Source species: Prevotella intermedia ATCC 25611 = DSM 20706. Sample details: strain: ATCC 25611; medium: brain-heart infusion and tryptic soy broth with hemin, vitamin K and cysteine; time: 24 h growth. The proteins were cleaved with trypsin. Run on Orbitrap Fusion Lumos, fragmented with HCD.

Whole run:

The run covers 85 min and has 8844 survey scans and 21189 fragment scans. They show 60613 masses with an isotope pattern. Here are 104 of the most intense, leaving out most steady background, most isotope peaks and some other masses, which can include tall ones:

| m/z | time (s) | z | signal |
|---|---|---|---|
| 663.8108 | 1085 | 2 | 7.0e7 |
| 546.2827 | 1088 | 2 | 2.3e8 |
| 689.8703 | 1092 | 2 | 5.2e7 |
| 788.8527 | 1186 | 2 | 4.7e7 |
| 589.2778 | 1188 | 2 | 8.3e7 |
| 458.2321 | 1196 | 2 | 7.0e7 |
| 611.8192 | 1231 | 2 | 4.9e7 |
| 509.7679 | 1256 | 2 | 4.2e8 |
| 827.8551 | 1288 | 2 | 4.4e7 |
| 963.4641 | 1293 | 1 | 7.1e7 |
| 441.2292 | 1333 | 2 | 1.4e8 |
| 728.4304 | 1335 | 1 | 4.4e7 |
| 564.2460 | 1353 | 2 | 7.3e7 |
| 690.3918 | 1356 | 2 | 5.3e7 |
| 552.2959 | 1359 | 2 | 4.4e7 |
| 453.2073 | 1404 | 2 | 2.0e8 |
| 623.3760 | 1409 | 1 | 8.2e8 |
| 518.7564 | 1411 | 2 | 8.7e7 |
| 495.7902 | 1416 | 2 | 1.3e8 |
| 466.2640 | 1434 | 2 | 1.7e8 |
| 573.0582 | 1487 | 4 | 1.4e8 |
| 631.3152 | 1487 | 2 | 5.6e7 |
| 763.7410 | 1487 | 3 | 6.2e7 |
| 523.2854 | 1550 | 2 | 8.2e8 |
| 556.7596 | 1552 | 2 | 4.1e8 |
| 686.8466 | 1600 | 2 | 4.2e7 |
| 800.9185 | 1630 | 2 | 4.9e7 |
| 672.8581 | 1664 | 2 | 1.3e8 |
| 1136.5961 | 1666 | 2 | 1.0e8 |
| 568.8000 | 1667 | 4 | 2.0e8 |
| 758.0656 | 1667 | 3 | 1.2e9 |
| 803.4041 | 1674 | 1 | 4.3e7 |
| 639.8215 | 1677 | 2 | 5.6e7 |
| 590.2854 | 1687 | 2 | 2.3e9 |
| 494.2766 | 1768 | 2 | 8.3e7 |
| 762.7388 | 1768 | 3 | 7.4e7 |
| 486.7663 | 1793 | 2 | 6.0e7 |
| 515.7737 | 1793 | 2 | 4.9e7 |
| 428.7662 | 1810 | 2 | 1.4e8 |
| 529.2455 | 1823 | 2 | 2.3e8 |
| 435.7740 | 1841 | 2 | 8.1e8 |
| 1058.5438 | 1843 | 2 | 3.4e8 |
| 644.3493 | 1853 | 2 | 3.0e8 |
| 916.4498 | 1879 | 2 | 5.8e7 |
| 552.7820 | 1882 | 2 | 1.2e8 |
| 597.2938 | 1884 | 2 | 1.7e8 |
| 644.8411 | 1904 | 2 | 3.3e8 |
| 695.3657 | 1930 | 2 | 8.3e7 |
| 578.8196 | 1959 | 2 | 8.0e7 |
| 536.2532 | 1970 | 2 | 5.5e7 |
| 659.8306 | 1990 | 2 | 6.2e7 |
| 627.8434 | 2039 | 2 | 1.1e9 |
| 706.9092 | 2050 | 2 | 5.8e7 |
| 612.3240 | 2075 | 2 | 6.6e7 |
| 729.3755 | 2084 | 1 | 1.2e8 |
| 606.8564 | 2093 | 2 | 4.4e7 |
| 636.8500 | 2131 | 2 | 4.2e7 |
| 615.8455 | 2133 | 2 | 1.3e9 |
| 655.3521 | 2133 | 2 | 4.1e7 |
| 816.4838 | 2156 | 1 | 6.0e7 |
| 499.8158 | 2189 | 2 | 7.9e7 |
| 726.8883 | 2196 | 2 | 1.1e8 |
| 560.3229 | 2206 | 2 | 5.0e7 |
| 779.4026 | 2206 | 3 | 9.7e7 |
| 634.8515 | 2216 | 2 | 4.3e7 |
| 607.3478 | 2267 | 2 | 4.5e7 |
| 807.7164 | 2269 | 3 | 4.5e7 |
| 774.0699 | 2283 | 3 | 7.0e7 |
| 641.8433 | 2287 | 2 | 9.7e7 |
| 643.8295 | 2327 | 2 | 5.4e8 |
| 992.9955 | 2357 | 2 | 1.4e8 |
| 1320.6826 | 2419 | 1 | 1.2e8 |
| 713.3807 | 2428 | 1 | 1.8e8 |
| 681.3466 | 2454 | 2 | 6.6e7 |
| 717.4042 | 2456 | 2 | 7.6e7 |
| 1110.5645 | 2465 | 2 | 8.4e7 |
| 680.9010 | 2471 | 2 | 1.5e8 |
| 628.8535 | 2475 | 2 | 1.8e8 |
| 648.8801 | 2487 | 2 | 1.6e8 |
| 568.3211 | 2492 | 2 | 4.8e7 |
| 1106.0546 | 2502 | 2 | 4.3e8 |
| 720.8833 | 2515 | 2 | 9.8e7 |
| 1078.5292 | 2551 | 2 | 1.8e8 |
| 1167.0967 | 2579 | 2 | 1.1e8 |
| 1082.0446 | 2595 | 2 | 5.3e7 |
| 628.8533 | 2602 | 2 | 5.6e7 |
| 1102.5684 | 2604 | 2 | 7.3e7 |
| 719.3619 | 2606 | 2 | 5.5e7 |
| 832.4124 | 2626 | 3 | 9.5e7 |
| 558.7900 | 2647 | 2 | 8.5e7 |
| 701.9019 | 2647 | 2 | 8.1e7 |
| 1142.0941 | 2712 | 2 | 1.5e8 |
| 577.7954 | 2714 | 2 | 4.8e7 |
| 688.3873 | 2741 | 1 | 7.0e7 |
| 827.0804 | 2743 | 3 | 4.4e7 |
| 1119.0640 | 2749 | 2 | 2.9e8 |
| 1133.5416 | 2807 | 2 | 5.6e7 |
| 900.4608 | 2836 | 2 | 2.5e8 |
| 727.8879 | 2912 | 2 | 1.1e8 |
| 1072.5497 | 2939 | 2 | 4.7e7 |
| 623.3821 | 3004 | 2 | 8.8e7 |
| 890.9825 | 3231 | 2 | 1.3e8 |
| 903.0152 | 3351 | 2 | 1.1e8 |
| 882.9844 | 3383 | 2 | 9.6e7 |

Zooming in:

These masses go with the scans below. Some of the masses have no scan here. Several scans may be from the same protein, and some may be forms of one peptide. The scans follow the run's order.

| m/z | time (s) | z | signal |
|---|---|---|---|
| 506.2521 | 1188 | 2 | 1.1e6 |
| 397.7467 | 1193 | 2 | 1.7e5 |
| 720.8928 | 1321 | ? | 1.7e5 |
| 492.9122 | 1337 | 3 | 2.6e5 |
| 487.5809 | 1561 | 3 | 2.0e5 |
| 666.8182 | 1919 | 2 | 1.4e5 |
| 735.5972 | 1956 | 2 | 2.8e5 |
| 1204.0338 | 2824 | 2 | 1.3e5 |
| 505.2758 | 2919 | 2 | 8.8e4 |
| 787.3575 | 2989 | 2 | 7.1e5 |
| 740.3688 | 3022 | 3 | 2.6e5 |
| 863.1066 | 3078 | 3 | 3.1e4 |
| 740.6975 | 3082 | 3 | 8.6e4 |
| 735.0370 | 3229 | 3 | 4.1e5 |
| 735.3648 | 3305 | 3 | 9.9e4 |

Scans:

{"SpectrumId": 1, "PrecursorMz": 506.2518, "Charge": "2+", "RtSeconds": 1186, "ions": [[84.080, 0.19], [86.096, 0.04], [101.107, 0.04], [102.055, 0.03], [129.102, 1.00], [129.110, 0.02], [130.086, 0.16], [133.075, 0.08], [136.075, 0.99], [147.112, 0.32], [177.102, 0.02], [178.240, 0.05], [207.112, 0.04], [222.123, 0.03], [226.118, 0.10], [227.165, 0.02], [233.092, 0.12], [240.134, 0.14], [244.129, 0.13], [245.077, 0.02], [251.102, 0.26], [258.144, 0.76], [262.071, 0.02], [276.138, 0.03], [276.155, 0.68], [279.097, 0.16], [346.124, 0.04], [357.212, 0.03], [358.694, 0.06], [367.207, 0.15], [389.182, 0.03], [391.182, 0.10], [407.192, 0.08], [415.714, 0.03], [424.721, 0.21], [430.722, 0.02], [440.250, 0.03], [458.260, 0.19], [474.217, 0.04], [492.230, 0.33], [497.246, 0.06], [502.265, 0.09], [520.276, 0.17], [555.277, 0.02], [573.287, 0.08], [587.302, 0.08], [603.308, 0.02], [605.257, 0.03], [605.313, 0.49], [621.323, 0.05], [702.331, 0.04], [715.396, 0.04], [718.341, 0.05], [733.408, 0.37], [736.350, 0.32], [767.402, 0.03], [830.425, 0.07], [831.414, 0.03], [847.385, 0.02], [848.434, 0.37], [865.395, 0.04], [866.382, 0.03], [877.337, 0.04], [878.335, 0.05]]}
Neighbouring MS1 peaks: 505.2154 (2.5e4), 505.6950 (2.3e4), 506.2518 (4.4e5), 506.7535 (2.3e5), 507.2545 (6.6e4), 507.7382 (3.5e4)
Putative peptide: YDKLTDEK 0.99
Protein: Cytochrome C biogenesis protein (CTM53_04030, A0AAJ3RRU1)
Fragment assignments: 84.08 is imm(K-NH3) | 86.10 is imm(L/I) | 101.11 is imm(K) | 102.06 is imm(E) | 129.10 is y1-H2O | 130.09 is y1-NH3 | 136.08 is imm(Y) | 147.11 is y1 | 244.13 is internal-DK | 245.08 is internal-DE | 251.10 is a2 | 258.14 is y2-H2O | 276.16 is y2 | 279.10 is b2 | 346.12 is internal-TDE | 357.21 is internal-DKL | 358.69 is y6-NH3++ | 367.21 is y6++ | 389.18 is b3-H2O | 391.18 is y3 | 407.19 is b3 | 415.71 is y7-H2O++ | 424.72 is y7++ | 458.26 is internal-DKLT | 474.22 is y4-H2O | 492.23 is y4 | 497.25 is p-H2O++ | 502.27 is b4-H2O | 520.28 is b4 | 587.30 is y5-H2O | 603.31 is b5-H2O | 605.31 is y5 | 621.32 is b5 | 715.40 is y6-H2O | 718.34 is b6-H2O | 733.41 is y6 | 736.35 is b6 | 830.43 is y7-H2O | 831.41 is y7-NH3 | 847.39 is b7-H2O | 848.43 is y7 | 865.40 is b7

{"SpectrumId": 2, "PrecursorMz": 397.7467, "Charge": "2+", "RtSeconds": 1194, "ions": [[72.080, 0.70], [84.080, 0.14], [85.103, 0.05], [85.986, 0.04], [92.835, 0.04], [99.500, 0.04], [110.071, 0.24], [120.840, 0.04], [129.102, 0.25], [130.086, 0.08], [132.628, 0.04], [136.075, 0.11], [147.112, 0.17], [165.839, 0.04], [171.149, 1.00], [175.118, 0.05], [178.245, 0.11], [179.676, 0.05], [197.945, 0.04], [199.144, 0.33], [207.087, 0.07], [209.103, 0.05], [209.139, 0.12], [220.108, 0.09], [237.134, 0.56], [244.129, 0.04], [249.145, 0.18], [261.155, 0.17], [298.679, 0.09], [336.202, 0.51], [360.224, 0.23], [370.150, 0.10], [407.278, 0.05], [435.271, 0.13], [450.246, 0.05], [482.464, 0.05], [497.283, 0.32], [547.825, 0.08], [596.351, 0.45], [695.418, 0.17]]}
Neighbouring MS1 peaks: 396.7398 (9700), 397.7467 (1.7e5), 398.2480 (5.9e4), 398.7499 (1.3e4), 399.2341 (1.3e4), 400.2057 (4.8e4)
Putative peptide: VVVHVNK 0.99
Protein: Leucine rich repeat protein (PIOMA14_I_1930, A0A0S3ULT8)
Fragment assignments: 72.08 is imm(V) | 84.08 is imm(K-NH3) | 110.07 is imm(H) | 129.10 is y1-H2O | 130.09 is y1-NH3 | 147.11 is y1 | 171.15 is a2 | 199.14 is b2 | 209.14 is internal-VH-CO | 237.13 is internal-VH | 244.13 is y2-NH3 | 249.15 is y4++ | 261.16 is y2 | 298.68 is y5++ | 336.20 is internal-VVH | 360.22 is y3 | 407.28 is a4 | 435.27 is b4 | 450.25 is internal-VHVN | 497.28 is y4 | 596.35 is y5 | 695.42 is y6

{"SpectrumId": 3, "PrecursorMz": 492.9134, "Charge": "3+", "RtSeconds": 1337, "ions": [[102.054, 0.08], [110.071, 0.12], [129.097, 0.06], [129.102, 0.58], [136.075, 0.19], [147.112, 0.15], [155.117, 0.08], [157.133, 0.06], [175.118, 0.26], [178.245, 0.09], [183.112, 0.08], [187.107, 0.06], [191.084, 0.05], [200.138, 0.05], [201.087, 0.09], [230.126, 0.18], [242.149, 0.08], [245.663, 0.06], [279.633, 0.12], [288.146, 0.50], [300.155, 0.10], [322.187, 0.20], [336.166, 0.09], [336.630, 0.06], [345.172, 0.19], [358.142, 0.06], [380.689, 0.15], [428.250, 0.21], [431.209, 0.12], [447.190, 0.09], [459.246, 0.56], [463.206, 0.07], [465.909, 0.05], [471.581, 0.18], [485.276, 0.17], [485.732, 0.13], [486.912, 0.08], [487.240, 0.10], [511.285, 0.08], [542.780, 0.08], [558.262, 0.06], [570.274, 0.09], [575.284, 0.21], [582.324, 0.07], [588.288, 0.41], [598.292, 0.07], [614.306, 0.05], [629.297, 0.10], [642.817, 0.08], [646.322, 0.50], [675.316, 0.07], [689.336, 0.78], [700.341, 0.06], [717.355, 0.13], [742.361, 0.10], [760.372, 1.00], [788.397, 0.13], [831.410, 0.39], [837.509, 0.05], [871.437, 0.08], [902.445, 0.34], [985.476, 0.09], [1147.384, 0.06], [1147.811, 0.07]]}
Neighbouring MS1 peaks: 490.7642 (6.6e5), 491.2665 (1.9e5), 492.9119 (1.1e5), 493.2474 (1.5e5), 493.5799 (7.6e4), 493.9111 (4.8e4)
Putative peptide: KAEVM(+15.99)AAATEHFR 0.99
Protein: Cytochrome C biogenesis protein (CTM53_04030, A0AAJ3RRU1)
Fragment assignments: 102.05 is imm(E) | 110.07 is imm(H) | 175.12 is y1 | 183.11 is b2-NH3 | 200.14 is b2 | 201.09 is internal-AE | 230.13 is y3++ | 279.63 is b5-NH3++ | 288.15 is b5++ | 300.16 is internal-AEV | 322.19 is y2 | 336.17 is y5-H2O++ | 345.17 is y5++ | 380.69 is y6++ | 428.25 is b4 | 447.19 is internal-AEVM(+15.99) | 459.25 is y3 | 471.58 is p-CH4SO+++ | 486.91 is p-H2O+++ | 487.24 is p-NH3+++ | 511.29 is b5-CH4SO | 558.26 is b5-NH3 | 570.27 is y4-H2O | 575.28 is b5 | 582.32 is b6-CH4SO | 588.29 is y4 | 629.30 is b6-NH3 | 646.32 is b6 | 689.34 is y5 | 717.36 is b7 | 742.36 is y6-H2O | 760.37 is y6 | 788.40 is b8 | 831.41 is y7 | 871.44 is b9-H2O | 902.45 is y8

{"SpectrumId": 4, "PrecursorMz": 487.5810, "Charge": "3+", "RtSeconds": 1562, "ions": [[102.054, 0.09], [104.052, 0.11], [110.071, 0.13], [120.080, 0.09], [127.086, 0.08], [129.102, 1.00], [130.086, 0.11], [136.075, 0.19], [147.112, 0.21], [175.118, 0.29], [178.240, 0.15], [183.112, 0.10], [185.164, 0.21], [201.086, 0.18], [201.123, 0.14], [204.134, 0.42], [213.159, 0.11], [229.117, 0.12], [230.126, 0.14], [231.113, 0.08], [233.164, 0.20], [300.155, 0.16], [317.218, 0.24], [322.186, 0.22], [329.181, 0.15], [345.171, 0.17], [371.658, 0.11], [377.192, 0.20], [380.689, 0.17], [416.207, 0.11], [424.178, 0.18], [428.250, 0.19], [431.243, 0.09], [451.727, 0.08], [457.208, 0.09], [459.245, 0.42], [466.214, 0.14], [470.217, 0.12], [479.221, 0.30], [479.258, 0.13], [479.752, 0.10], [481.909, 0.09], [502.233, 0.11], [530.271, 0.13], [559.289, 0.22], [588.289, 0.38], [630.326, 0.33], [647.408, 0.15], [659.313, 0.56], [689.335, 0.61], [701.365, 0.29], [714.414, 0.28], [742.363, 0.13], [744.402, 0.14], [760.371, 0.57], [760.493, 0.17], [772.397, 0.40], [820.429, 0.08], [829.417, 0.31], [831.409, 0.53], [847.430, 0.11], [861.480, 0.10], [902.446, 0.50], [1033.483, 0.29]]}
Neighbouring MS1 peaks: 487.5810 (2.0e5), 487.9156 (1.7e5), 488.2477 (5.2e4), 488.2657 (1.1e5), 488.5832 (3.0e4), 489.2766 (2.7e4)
Relative to scan 3, the neutral mass is about 16.00 Da lighter. Shared peaks include that scan's y3++, y4, y5, y5++, y6, y6++, y7 and y8. Moved by the same mass: that scan's b5 to 559.29, b6 to 630.33, b7 to 701.37, b8 to 772.40.
Putative peptide: KAEVMAAATEHFR 0.99
Protein: Cytochrome C biogenesis protein (CTM53_04030, A0AAJ3RRU1)
Fragment assignments: 102.05 is imm(E) | 104.05 is imm(M) | 110.07 is imm(H) | 120.08 is imm(F) | 175.12 is y1 | 183.11 is b2-NH3 | 201.09 is internal-AE | 201.12 is internal-EV-CO | 229.12 is internal-EV | 230.13 is y3++ | 300.16 is internal-AEV | 322.19 is y2 | 329.18 is b3 | 345.17 is y5++ | 380.69 is y6++ | 416.21 is y7++ | 428.25 is b4 | 451.73 is y8++ | 459.25 is y3 | 481.91 is p-NH3+++ | 559.29 is b5 | 588.29 is y4 | 630.33 is b6 | 689.34 is y5 | 701.37 is b7 | 742.36 is y6-H2O | 744.40 is a8 | 760.37 is y6 | 772.40 is b8 | 831.41 is y7 | 902.45 is y8 | 1033.48 is y9

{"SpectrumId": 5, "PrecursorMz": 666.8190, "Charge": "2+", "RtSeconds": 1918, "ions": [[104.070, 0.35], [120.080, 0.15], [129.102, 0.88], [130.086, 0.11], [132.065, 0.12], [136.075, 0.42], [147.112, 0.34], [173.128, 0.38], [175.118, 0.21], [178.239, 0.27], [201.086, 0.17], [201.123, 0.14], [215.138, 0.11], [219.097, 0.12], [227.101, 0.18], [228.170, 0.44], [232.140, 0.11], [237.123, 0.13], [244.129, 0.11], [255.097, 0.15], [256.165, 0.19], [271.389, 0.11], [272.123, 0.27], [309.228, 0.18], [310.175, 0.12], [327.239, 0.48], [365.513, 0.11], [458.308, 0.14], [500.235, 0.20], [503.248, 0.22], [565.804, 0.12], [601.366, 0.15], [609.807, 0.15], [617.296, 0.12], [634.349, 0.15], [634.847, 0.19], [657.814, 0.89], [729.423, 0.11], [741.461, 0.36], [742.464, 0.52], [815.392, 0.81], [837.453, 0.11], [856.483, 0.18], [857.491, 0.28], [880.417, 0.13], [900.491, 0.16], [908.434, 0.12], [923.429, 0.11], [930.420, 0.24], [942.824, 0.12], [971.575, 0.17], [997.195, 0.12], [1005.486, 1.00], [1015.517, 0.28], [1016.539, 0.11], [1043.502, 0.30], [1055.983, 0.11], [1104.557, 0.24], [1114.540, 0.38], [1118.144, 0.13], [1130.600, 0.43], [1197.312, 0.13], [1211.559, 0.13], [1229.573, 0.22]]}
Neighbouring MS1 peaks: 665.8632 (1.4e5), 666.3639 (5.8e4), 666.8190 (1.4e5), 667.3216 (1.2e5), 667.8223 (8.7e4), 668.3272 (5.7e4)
Putative peptide: unknown

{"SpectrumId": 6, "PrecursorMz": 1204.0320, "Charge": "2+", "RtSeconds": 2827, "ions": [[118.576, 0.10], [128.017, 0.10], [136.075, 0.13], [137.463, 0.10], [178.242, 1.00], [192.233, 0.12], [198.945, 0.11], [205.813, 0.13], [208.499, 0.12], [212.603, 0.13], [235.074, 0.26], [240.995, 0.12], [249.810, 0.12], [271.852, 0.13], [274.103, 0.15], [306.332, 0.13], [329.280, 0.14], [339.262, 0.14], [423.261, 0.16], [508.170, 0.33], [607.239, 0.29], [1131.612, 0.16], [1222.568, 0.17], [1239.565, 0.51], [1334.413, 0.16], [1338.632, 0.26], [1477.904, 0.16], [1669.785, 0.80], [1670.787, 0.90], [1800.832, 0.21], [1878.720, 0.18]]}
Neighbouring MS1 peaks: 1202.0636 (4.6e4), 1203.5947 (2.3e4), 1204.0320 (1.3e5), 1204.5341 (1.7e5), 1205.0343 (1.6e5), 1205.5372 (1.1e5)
Putative peptide: M(+15.99)SSADVMPAYVGGNEAMEQYLK 0.90
Protein: Cytochrome C biogenesis protein (CTM53_04030, A0AAJ3RRU1)
Fragment assignments: 136.08 is imm(Y) | 235.07 is b2 | 274.10 is internal-SAD | 423.26 is y3 | 508.17 is b5 | 607.24 is b6 | 1239.57 is y11 | 1338.63 is y12 | 1669.79 is y15 | 1670.79 is y15 13C | 1800.83 is y16

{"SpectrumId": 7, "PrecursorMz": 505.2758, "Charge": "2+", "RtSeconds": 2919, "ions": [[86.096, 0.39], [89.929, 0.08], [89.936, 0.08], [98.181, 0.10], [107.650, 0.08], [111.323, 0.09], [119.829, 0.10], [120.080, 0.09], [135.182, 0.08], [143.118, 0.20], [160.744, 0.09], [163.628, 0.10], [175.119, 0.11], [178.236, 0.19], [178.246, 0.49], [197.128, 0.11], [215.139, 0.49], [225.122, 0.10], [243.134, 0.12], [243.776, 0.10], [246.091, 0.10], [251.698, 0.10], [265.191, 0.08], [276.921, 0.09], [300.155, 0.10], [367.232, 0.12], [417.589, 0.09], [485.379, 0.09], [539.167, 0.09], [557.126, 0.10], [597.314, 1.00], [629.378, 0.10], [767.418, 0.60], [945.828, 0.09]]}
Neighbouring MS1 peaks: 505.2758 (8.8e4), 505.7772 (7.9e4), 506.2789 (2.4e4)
Putative peptide: ELGIGAFFR 0.95
Protein: Leucine rich repeat protein (PIOMA14_I_1930, A0A0S3ULT8)
Fragment assignments: 86.10 is imm(L/I) | 120.08 is imm(F) | 175.12 is y1 | 215.14 is a2 | 225.12 is b2-H2O | 243.13 is b2 | 300.16 is b3 | 597.31 is y5 | 767.42 is y7

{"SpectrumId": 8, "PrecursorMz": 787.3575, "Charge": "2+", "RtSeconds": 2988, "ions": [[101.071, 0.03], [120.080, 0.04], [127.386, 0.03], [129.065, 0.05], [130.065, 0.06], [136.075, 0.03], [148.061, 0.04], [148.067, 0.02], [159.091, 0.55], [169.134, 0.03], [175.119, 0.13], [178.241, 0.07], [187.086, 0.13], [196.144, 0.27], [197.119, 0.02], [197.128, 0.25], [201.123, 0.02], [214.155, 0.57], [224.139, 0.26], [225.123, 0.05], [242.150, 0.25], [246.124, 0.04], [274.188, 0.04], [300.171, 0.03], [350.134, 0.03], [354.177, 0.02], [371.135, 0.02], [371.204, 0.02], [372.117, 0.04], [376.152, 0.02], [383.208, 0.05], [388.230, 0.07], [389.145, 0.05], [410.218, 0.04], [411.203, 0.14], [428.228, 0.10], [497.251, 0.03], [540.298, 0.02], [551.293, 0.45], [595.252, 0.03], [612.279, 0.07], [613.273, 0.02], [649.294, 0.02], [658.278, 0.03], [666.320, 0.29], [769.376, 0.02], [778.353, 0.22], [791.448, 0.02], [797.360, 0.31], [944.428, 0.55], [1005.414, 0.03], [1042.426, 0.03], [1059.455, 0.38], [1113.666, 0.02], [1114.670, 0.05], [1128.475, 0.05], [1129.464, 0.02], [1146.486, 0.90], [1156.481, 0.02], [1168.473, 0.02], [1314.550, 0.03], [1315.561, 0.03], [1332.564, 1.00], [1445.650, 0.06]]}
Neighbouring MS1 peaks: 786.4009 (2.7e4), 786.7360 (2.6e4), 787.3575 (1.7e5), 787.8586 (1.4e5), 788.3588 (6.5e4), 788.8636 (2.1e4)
Putative peptide: QLWSDFMDYNVR 0.99
Protein: Cytochrome C biogenesis protein (CTM53_04030, A0AAJ3RRU1)
Fragment assignments: 101.07 is a1 | 120.08 is imm(F) | 136.08 is imm(Y) | 159.09 is imm(W) | 175.12 is y1 | 214.16 is a2 | 224.14 is b2-H2O | 225.12 is b2-NH3 | 242.15 is b2 | 274.19 is y2 | 300.17 is internal-LW | 350.13 is internal-SDF | 371.14 is internal-WSD-H2O | 371.20 is y3-NH3 | 388.23 is y3 | 389.15 is internal-WSD | 410.22 is b3-H2O | 411.20 is b3-NH3 | 428.23 is b3 | 497.25 is b4-H2O | 551.29 is y4 | 612.28 is b5-H2O | 649.29 is y5-NH3 | 658.28 is y10-NH3++ | 666.32 is y5 | 778.35 is p-H2O++ | 797.36 is y6 | 944.43 is y7 | 1005.41 is b8-H2O | 1042.43 is y8-NH3 | 1059.46 is y8 | 1128.48 is y9-H2O | 1129.46 is y9-NH3 | 1146.49 is y9 | 1168.47 is b9-H2O | 1314.55 is y10-H2O | 1315.56 is y10-H2O 13C | 1332.56 is y10 | 1445.65 is y11

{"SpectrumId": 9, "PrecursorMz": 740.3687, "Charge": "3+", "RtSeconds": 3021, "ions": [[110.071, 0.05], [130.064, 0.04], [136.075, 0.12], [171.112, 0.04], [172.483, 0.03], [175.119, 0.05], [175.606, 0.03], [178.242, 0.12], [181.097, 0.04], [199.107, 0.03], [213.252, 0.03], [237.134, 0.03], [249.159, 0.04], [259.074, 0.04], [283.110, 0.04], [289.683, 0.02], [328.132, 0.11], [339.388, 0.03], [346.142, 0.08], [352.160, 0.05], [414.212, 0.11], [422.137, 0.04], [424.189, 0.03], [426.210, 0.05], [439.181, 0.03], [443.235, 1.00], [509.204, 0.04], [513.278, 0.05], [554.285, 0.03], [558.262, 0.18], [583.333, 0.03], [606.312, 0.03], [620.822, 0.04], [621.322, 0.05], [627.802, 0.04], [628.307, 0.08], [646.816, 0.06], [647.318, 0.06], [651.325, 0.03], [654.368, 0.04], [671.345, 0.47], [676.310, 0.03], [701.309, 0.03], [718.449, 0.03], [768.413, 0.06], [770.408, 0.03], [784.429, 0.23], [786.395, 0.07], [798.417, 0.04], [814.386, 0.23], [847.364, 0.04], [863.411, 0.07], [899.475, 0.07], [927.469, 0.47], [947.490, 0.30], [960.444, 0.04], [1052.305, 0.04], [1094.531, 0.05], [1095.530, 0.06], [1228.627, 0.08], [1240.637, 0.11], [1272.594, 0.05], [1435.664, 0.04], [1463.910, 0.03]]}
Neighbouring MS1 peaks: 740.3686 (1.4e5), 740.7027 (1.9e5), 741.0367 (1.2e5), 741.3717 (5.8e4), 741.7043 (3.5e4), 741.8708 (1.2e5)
Putative peptide: LYHVDWIPTM(+15.99)YLIDPNGR 0.99
Protein: Cytochrome C biogenesis protein (CTM53_04030, A0AAJ3RRU1)
Fragment assignments: 110.07 is imm(H) | 136.08 is imm(Y) | 171.11 is internal-PT-CO | 175.12 is y1 | 181.10 is internal-PT-H2O | 199.11 is internal-PT | 237.13 is internal-HV | 249.16 is a2 | 328.13 is internal-PTM(+15.99)-H2O | 346.14 is internal-PTM(+15.99) | 352.16 is internal-HVD | 414.21 is b3 | 424.19 is internal-M(+15.99)YL | 426.21 is y4-NH3 | 443.24 is y4 | 509.20 is internal-PTM(+15.99)Y | 513.28 is b4 | 554.29 is b9-H2O++ | 558.26 is y5 | 627.80 is b10-H2O++ | 628.31 is b5 | 646.82 is y11++ | 647.32 is y11++ 13C | 671.35 is y6 | 784.43 is y7 | 786.40 is a6 | 814.39 is b6 | 899.48 is a7 | 927.47 is b7 | 947.49 is y8 | 1094.53 is y9 | 1095.53 is y9 13C | 1228.63 is y11-CH4SO | 1272.59 is b10 | 1435.66 is b11

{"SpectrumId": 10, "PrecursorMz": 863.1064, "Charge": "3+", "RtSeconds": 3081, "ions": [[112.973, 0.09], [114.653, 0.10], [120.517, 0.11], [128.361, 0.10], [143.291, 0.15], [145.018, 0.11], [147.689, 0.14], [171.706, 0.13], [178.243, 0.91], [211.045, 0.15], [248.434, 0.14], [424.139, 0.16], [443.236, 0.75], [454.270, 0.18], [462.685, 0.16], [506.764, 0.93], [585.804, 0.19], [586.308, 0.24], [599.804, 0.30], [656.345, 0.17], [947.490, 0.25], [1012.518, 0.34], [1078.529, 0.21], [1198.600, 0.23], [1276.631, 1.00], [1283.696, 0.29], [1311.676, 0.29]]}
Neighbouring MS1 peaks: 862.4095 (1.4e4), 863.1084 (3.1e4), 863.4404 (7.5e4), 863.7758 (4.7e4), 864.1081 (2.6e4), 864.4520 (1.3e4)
Putative peptide: IDRLYHVDWIPTMYLIDPNGR 0.90
Protein: Cytochrome C biogenesis protein (CTM53_04030, A0AAJ3RRU1)
Fragment assignments: 443.24 is y4 | 506.76 is b8++ | 599.80 is b9++ | 656.35 is b10++ | 947.49 is y8 | 1012.52 is b8 | 1078.53 is y9 | 1198.60 is b9 | 1276.63 is y11 | 1311.68 is b10

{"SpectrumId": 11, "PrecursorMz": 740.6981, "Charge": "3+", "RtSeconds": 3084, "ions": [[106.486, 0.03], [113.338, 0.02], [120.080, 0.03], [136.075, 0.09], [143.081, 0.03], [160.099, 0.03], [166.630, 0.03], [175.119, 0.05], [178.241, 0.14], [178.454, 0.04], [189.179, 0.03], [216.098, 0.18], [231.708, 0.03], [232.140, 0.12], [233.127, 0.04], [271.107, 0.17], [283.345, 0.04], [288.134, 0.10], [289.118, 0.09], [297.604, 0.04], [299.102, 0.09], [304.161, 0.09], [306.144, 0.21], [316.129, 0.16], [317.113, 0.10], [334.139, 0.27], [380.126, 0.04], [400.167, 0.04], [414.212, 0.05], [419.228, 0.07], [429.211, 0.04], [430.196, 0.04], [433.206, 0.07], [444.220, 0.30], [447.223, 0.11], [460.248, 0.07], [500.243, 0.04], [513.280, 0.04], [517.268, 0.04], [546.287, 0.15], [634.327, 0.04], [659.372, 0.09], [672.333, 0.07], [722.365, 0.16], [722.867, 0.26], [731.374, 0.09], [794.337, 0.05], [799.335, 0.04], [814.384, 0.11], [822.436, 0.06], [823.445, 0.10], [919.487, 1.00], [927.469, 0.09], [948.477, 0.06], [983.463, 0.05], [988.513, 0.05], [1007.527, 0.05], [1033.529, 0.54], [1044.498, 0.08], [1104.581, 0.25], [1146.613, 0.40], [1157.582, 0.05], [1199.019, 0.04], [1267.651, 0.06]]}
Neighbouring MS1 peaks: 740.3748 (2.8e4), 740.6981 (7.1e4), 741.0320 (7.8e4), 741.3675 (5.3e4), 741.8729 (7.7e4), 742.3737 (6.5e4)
Against scan 9, this peptide measures about 0.99 Da heavier. The peaks in common include scan 9's b3, b4, b6, b7 and y1. Shifted by that mass: that scan's y4 to 444.22, y6 to 672.33, y8 to 948.48.
Putative peptide: LYHVDWIPTM(+15.99)YLIDPN(+0.98)GR 0.85
Protein: Cytochrome C biogenesis protein (CTM53_04030, A0AAJ3RRU1)
Fragment assignments: 136.08 is imm(Y) | 175.12 is y1 | 232.14 is y2 | 414.21 is b3 | 444.22 is y4 | 513.28 is b4 | 672.33 is y6 | 814.38 is b6 | 927.47 is b7 | 948.48 is y8

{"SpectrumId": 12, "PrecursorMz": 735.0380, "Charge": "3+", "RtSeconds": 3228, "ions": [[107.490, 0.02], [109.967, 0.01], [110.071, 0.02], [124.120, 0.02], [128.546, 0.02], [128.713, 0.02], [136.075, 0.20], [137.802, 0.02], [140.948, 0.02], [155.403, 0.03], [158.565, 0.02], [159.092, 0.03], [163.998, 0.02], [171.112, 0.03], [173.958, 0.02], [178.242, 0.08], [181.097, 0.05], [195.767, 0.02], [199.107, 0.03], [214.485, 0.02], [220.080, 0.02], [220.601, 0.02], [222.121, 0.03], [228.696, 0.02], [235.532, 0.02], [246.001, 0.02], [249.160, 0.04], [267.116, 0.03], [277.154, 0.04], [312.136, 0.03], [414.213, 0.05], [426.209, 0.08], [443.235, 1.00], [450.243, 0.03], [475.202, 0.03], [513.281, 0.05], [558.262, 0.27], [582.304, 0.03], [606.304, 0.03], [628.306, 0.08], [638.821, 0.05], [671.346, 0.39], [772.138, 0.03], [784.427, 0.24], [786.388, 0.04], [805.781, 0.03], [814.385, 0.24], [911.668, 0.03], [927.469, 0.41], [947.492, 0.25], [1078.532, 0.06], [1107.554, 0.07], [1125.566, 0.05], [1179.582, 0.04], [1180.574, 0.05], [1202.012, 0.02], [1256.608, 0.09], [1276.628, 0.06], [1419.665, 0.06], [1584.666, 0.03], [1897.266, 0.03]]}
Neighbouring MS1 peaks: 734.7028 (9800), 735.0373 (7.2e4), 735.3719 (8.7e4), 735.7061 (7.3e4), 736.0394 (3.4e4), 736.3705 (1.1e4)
Compared with scan 9, this peptide measures about 15.99 Da lighter. The peaks in common include that scan's b5, b6, b7, y4, y5, y6, y7 and y8. Shifted by that mass, divided by the ion's charge: scan 9's b10 to 1256.61, b11 to 1419.67, y9 to 1078.53, y11++ to 638.82.
Putative peptide: LYHVDWIPTMYLIDPNGR 0.99
Protein: Cytochrome C biogenesis protein (CTM53_04030, A0AAJ3RRU1)
Fragment assignments: 110.07 is imm(H) | 136.08 is imm(Y) | 159.09 is imm(W) | 171.11 is internal-PT-CO | 181.10 is internal-PT-H2O | 199.11 is internal-PT | 222.12 is y4++ | 249.16 is a2 | 277.15 is b2 | 414.21 is b3 | 426.21 is y4-NH3 | 443.24 is y4 | 513.28 is b4 | 558.26 is y5 | 628.31 is b5 | 638.82 is y11++ | 671.35 is y6 | 784.43 is y7 | 786.39 is a6 | 814.39 is b6 | 927.47 is b7 | 947.49 is y8 | 1078.53 is y9 | 1107.55 is b9-H2O | 1125.57 is b9 | 1179.58 is y10 | 1256.61 is b10 | 1276.63 is y11 | 1419.67 is b11

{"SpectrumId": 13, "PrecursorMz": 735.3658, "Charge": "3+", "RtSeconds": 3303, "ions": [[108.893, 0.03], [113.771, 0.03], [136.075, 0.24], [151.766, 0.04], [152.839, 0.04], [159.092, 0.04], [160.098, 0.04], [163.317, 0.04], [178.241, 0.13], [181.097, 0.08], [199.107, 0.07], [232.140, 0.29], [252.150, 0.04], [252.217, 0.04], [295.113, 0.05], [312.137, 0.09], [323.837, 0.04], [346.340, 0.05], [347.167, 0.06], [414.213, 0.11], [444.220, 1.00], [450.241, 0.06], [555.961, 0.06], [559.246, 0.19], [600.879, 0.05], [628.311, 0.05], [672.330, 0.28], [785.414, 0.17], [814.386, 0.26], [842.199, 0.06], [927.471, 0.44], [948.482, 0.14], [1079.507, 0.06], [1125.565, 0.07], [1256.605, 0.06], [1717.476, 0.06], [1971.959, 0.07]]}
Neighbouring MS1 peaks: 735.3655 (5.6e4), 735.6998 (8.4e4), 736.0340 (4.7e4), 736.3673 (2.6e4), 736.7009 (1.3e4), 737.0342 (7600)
Compared with scan 12, this peptide measures about 0.98 Da heavier. The peaks in common include that scan's b3, b5, b6, b7, b9 and b10. Moved by the same mass: scan 12's y4 to 444.22, y5 to 559.25, y6 to 672.33, y7 to 785.41, y8 to 948.48.
Putative peptide: LYHVDWIPTMYLIDPN(+0.98)GR 0.99
Protein: Cytochrome C biogenesis protein (CTM53_04030, A0AAJ3RRU1)
Fragment assignments: 136.08 is imm(Y) | 159.09 is imm(W) | 181.10 is internal-PT-H2O | 199.11 is internal-PT | 232.14 is y2 | 295.11 is internal-MY | 347.17 is y3 | 414.21 is b3 | 444.22 is y4 | 559.25 is y5 | 628.31 is b5 | 672.33 is y6 | 785.41 is y7 | 814.39 is b6 | 927.47 is b7 | 948.48 is y8 | 1079.51 is y9 | 1125.57 is b9 | 1256.61 is b10

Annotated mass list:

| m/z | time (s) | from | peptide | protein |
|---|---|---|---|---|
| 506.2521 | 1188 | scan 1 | YDKLTDEK | Cytochrome C biogenesis protein (A0AAJ3RRU1) |
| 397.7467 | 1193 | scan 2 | VVVHVNK | Leucine rich repeat protein (A0A0S3ULT8) |
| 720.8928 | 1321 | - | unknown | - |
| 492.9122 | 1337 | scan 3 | KAEVM(+15.99)AAATEHFR | Cytochrome C biogenesis protein (A0AAJ3RRU1) |
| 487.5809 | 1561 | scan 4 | KAEVMAAATEHFR | Cytochrome C biogenesis protein (A0AAJ3RRU1) |
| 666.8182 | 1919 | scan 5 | unknown | - |
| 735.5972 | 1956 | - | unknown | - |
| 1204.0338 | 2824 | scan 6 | M(+15.99)SSADVMPAYVGGNEAMEQYLK | Cytochrome C biogenesis protein (A0AAJ3RRU1) |
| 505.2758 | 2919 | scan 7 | ELGIGAFFR | Leucine rich repeat protein (A0A0S3ULT8) |
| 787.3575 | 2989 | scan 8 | QLWSDFMDYNVR | Cytochrome C biogenesis protein (A0AAJ3RRU1) |
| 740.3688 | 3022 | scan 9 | LYHVDWIPTM(+15.99)YLIDPNGR | Cytochrome C biogenesis protein (A0AAJ3RRU1) |
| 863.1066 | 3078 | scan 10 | IDRLYHVDWIPTMYLIDPNGR | Cytochrome C biogenesis protein (A0AAJ3RRU1) |
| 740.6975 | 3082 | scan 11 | LYHVDWIPTM(+15.99)YLIDPN(+0.98)GR | Cytochrome C biogenesis protein (A0AAJ3RRU1) |
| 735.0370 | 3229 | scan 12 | LYHVDWIPTMYLIDPNGR | Cytochrome C biogenesis protein (A0AAJ3RRU1) |
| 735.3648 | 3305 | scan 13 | LYHVDWIPTMYLIDPN(+0.98)GR | Cytochrome C biogenesis protein (A0AAJ3RRU1) |

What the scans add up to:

- Scans 1, 3, 4, 6, 8, 9, 10, 11, 12 and 13: 6 peptides of Cytochrome C biogenesis protein (CTM53_04030, A0AAJ3RRU1). These scans cover residues 82-93, 133-153, 177-198 and 246-266 of its 308 residues.
- Scans 2 and 7: 2 peptides of Leucine rich repeat protein (PIOMA14_I_1930, A0A0S3ULT8). These scans cover residues 39-45 and 161-169 of its 646 residues.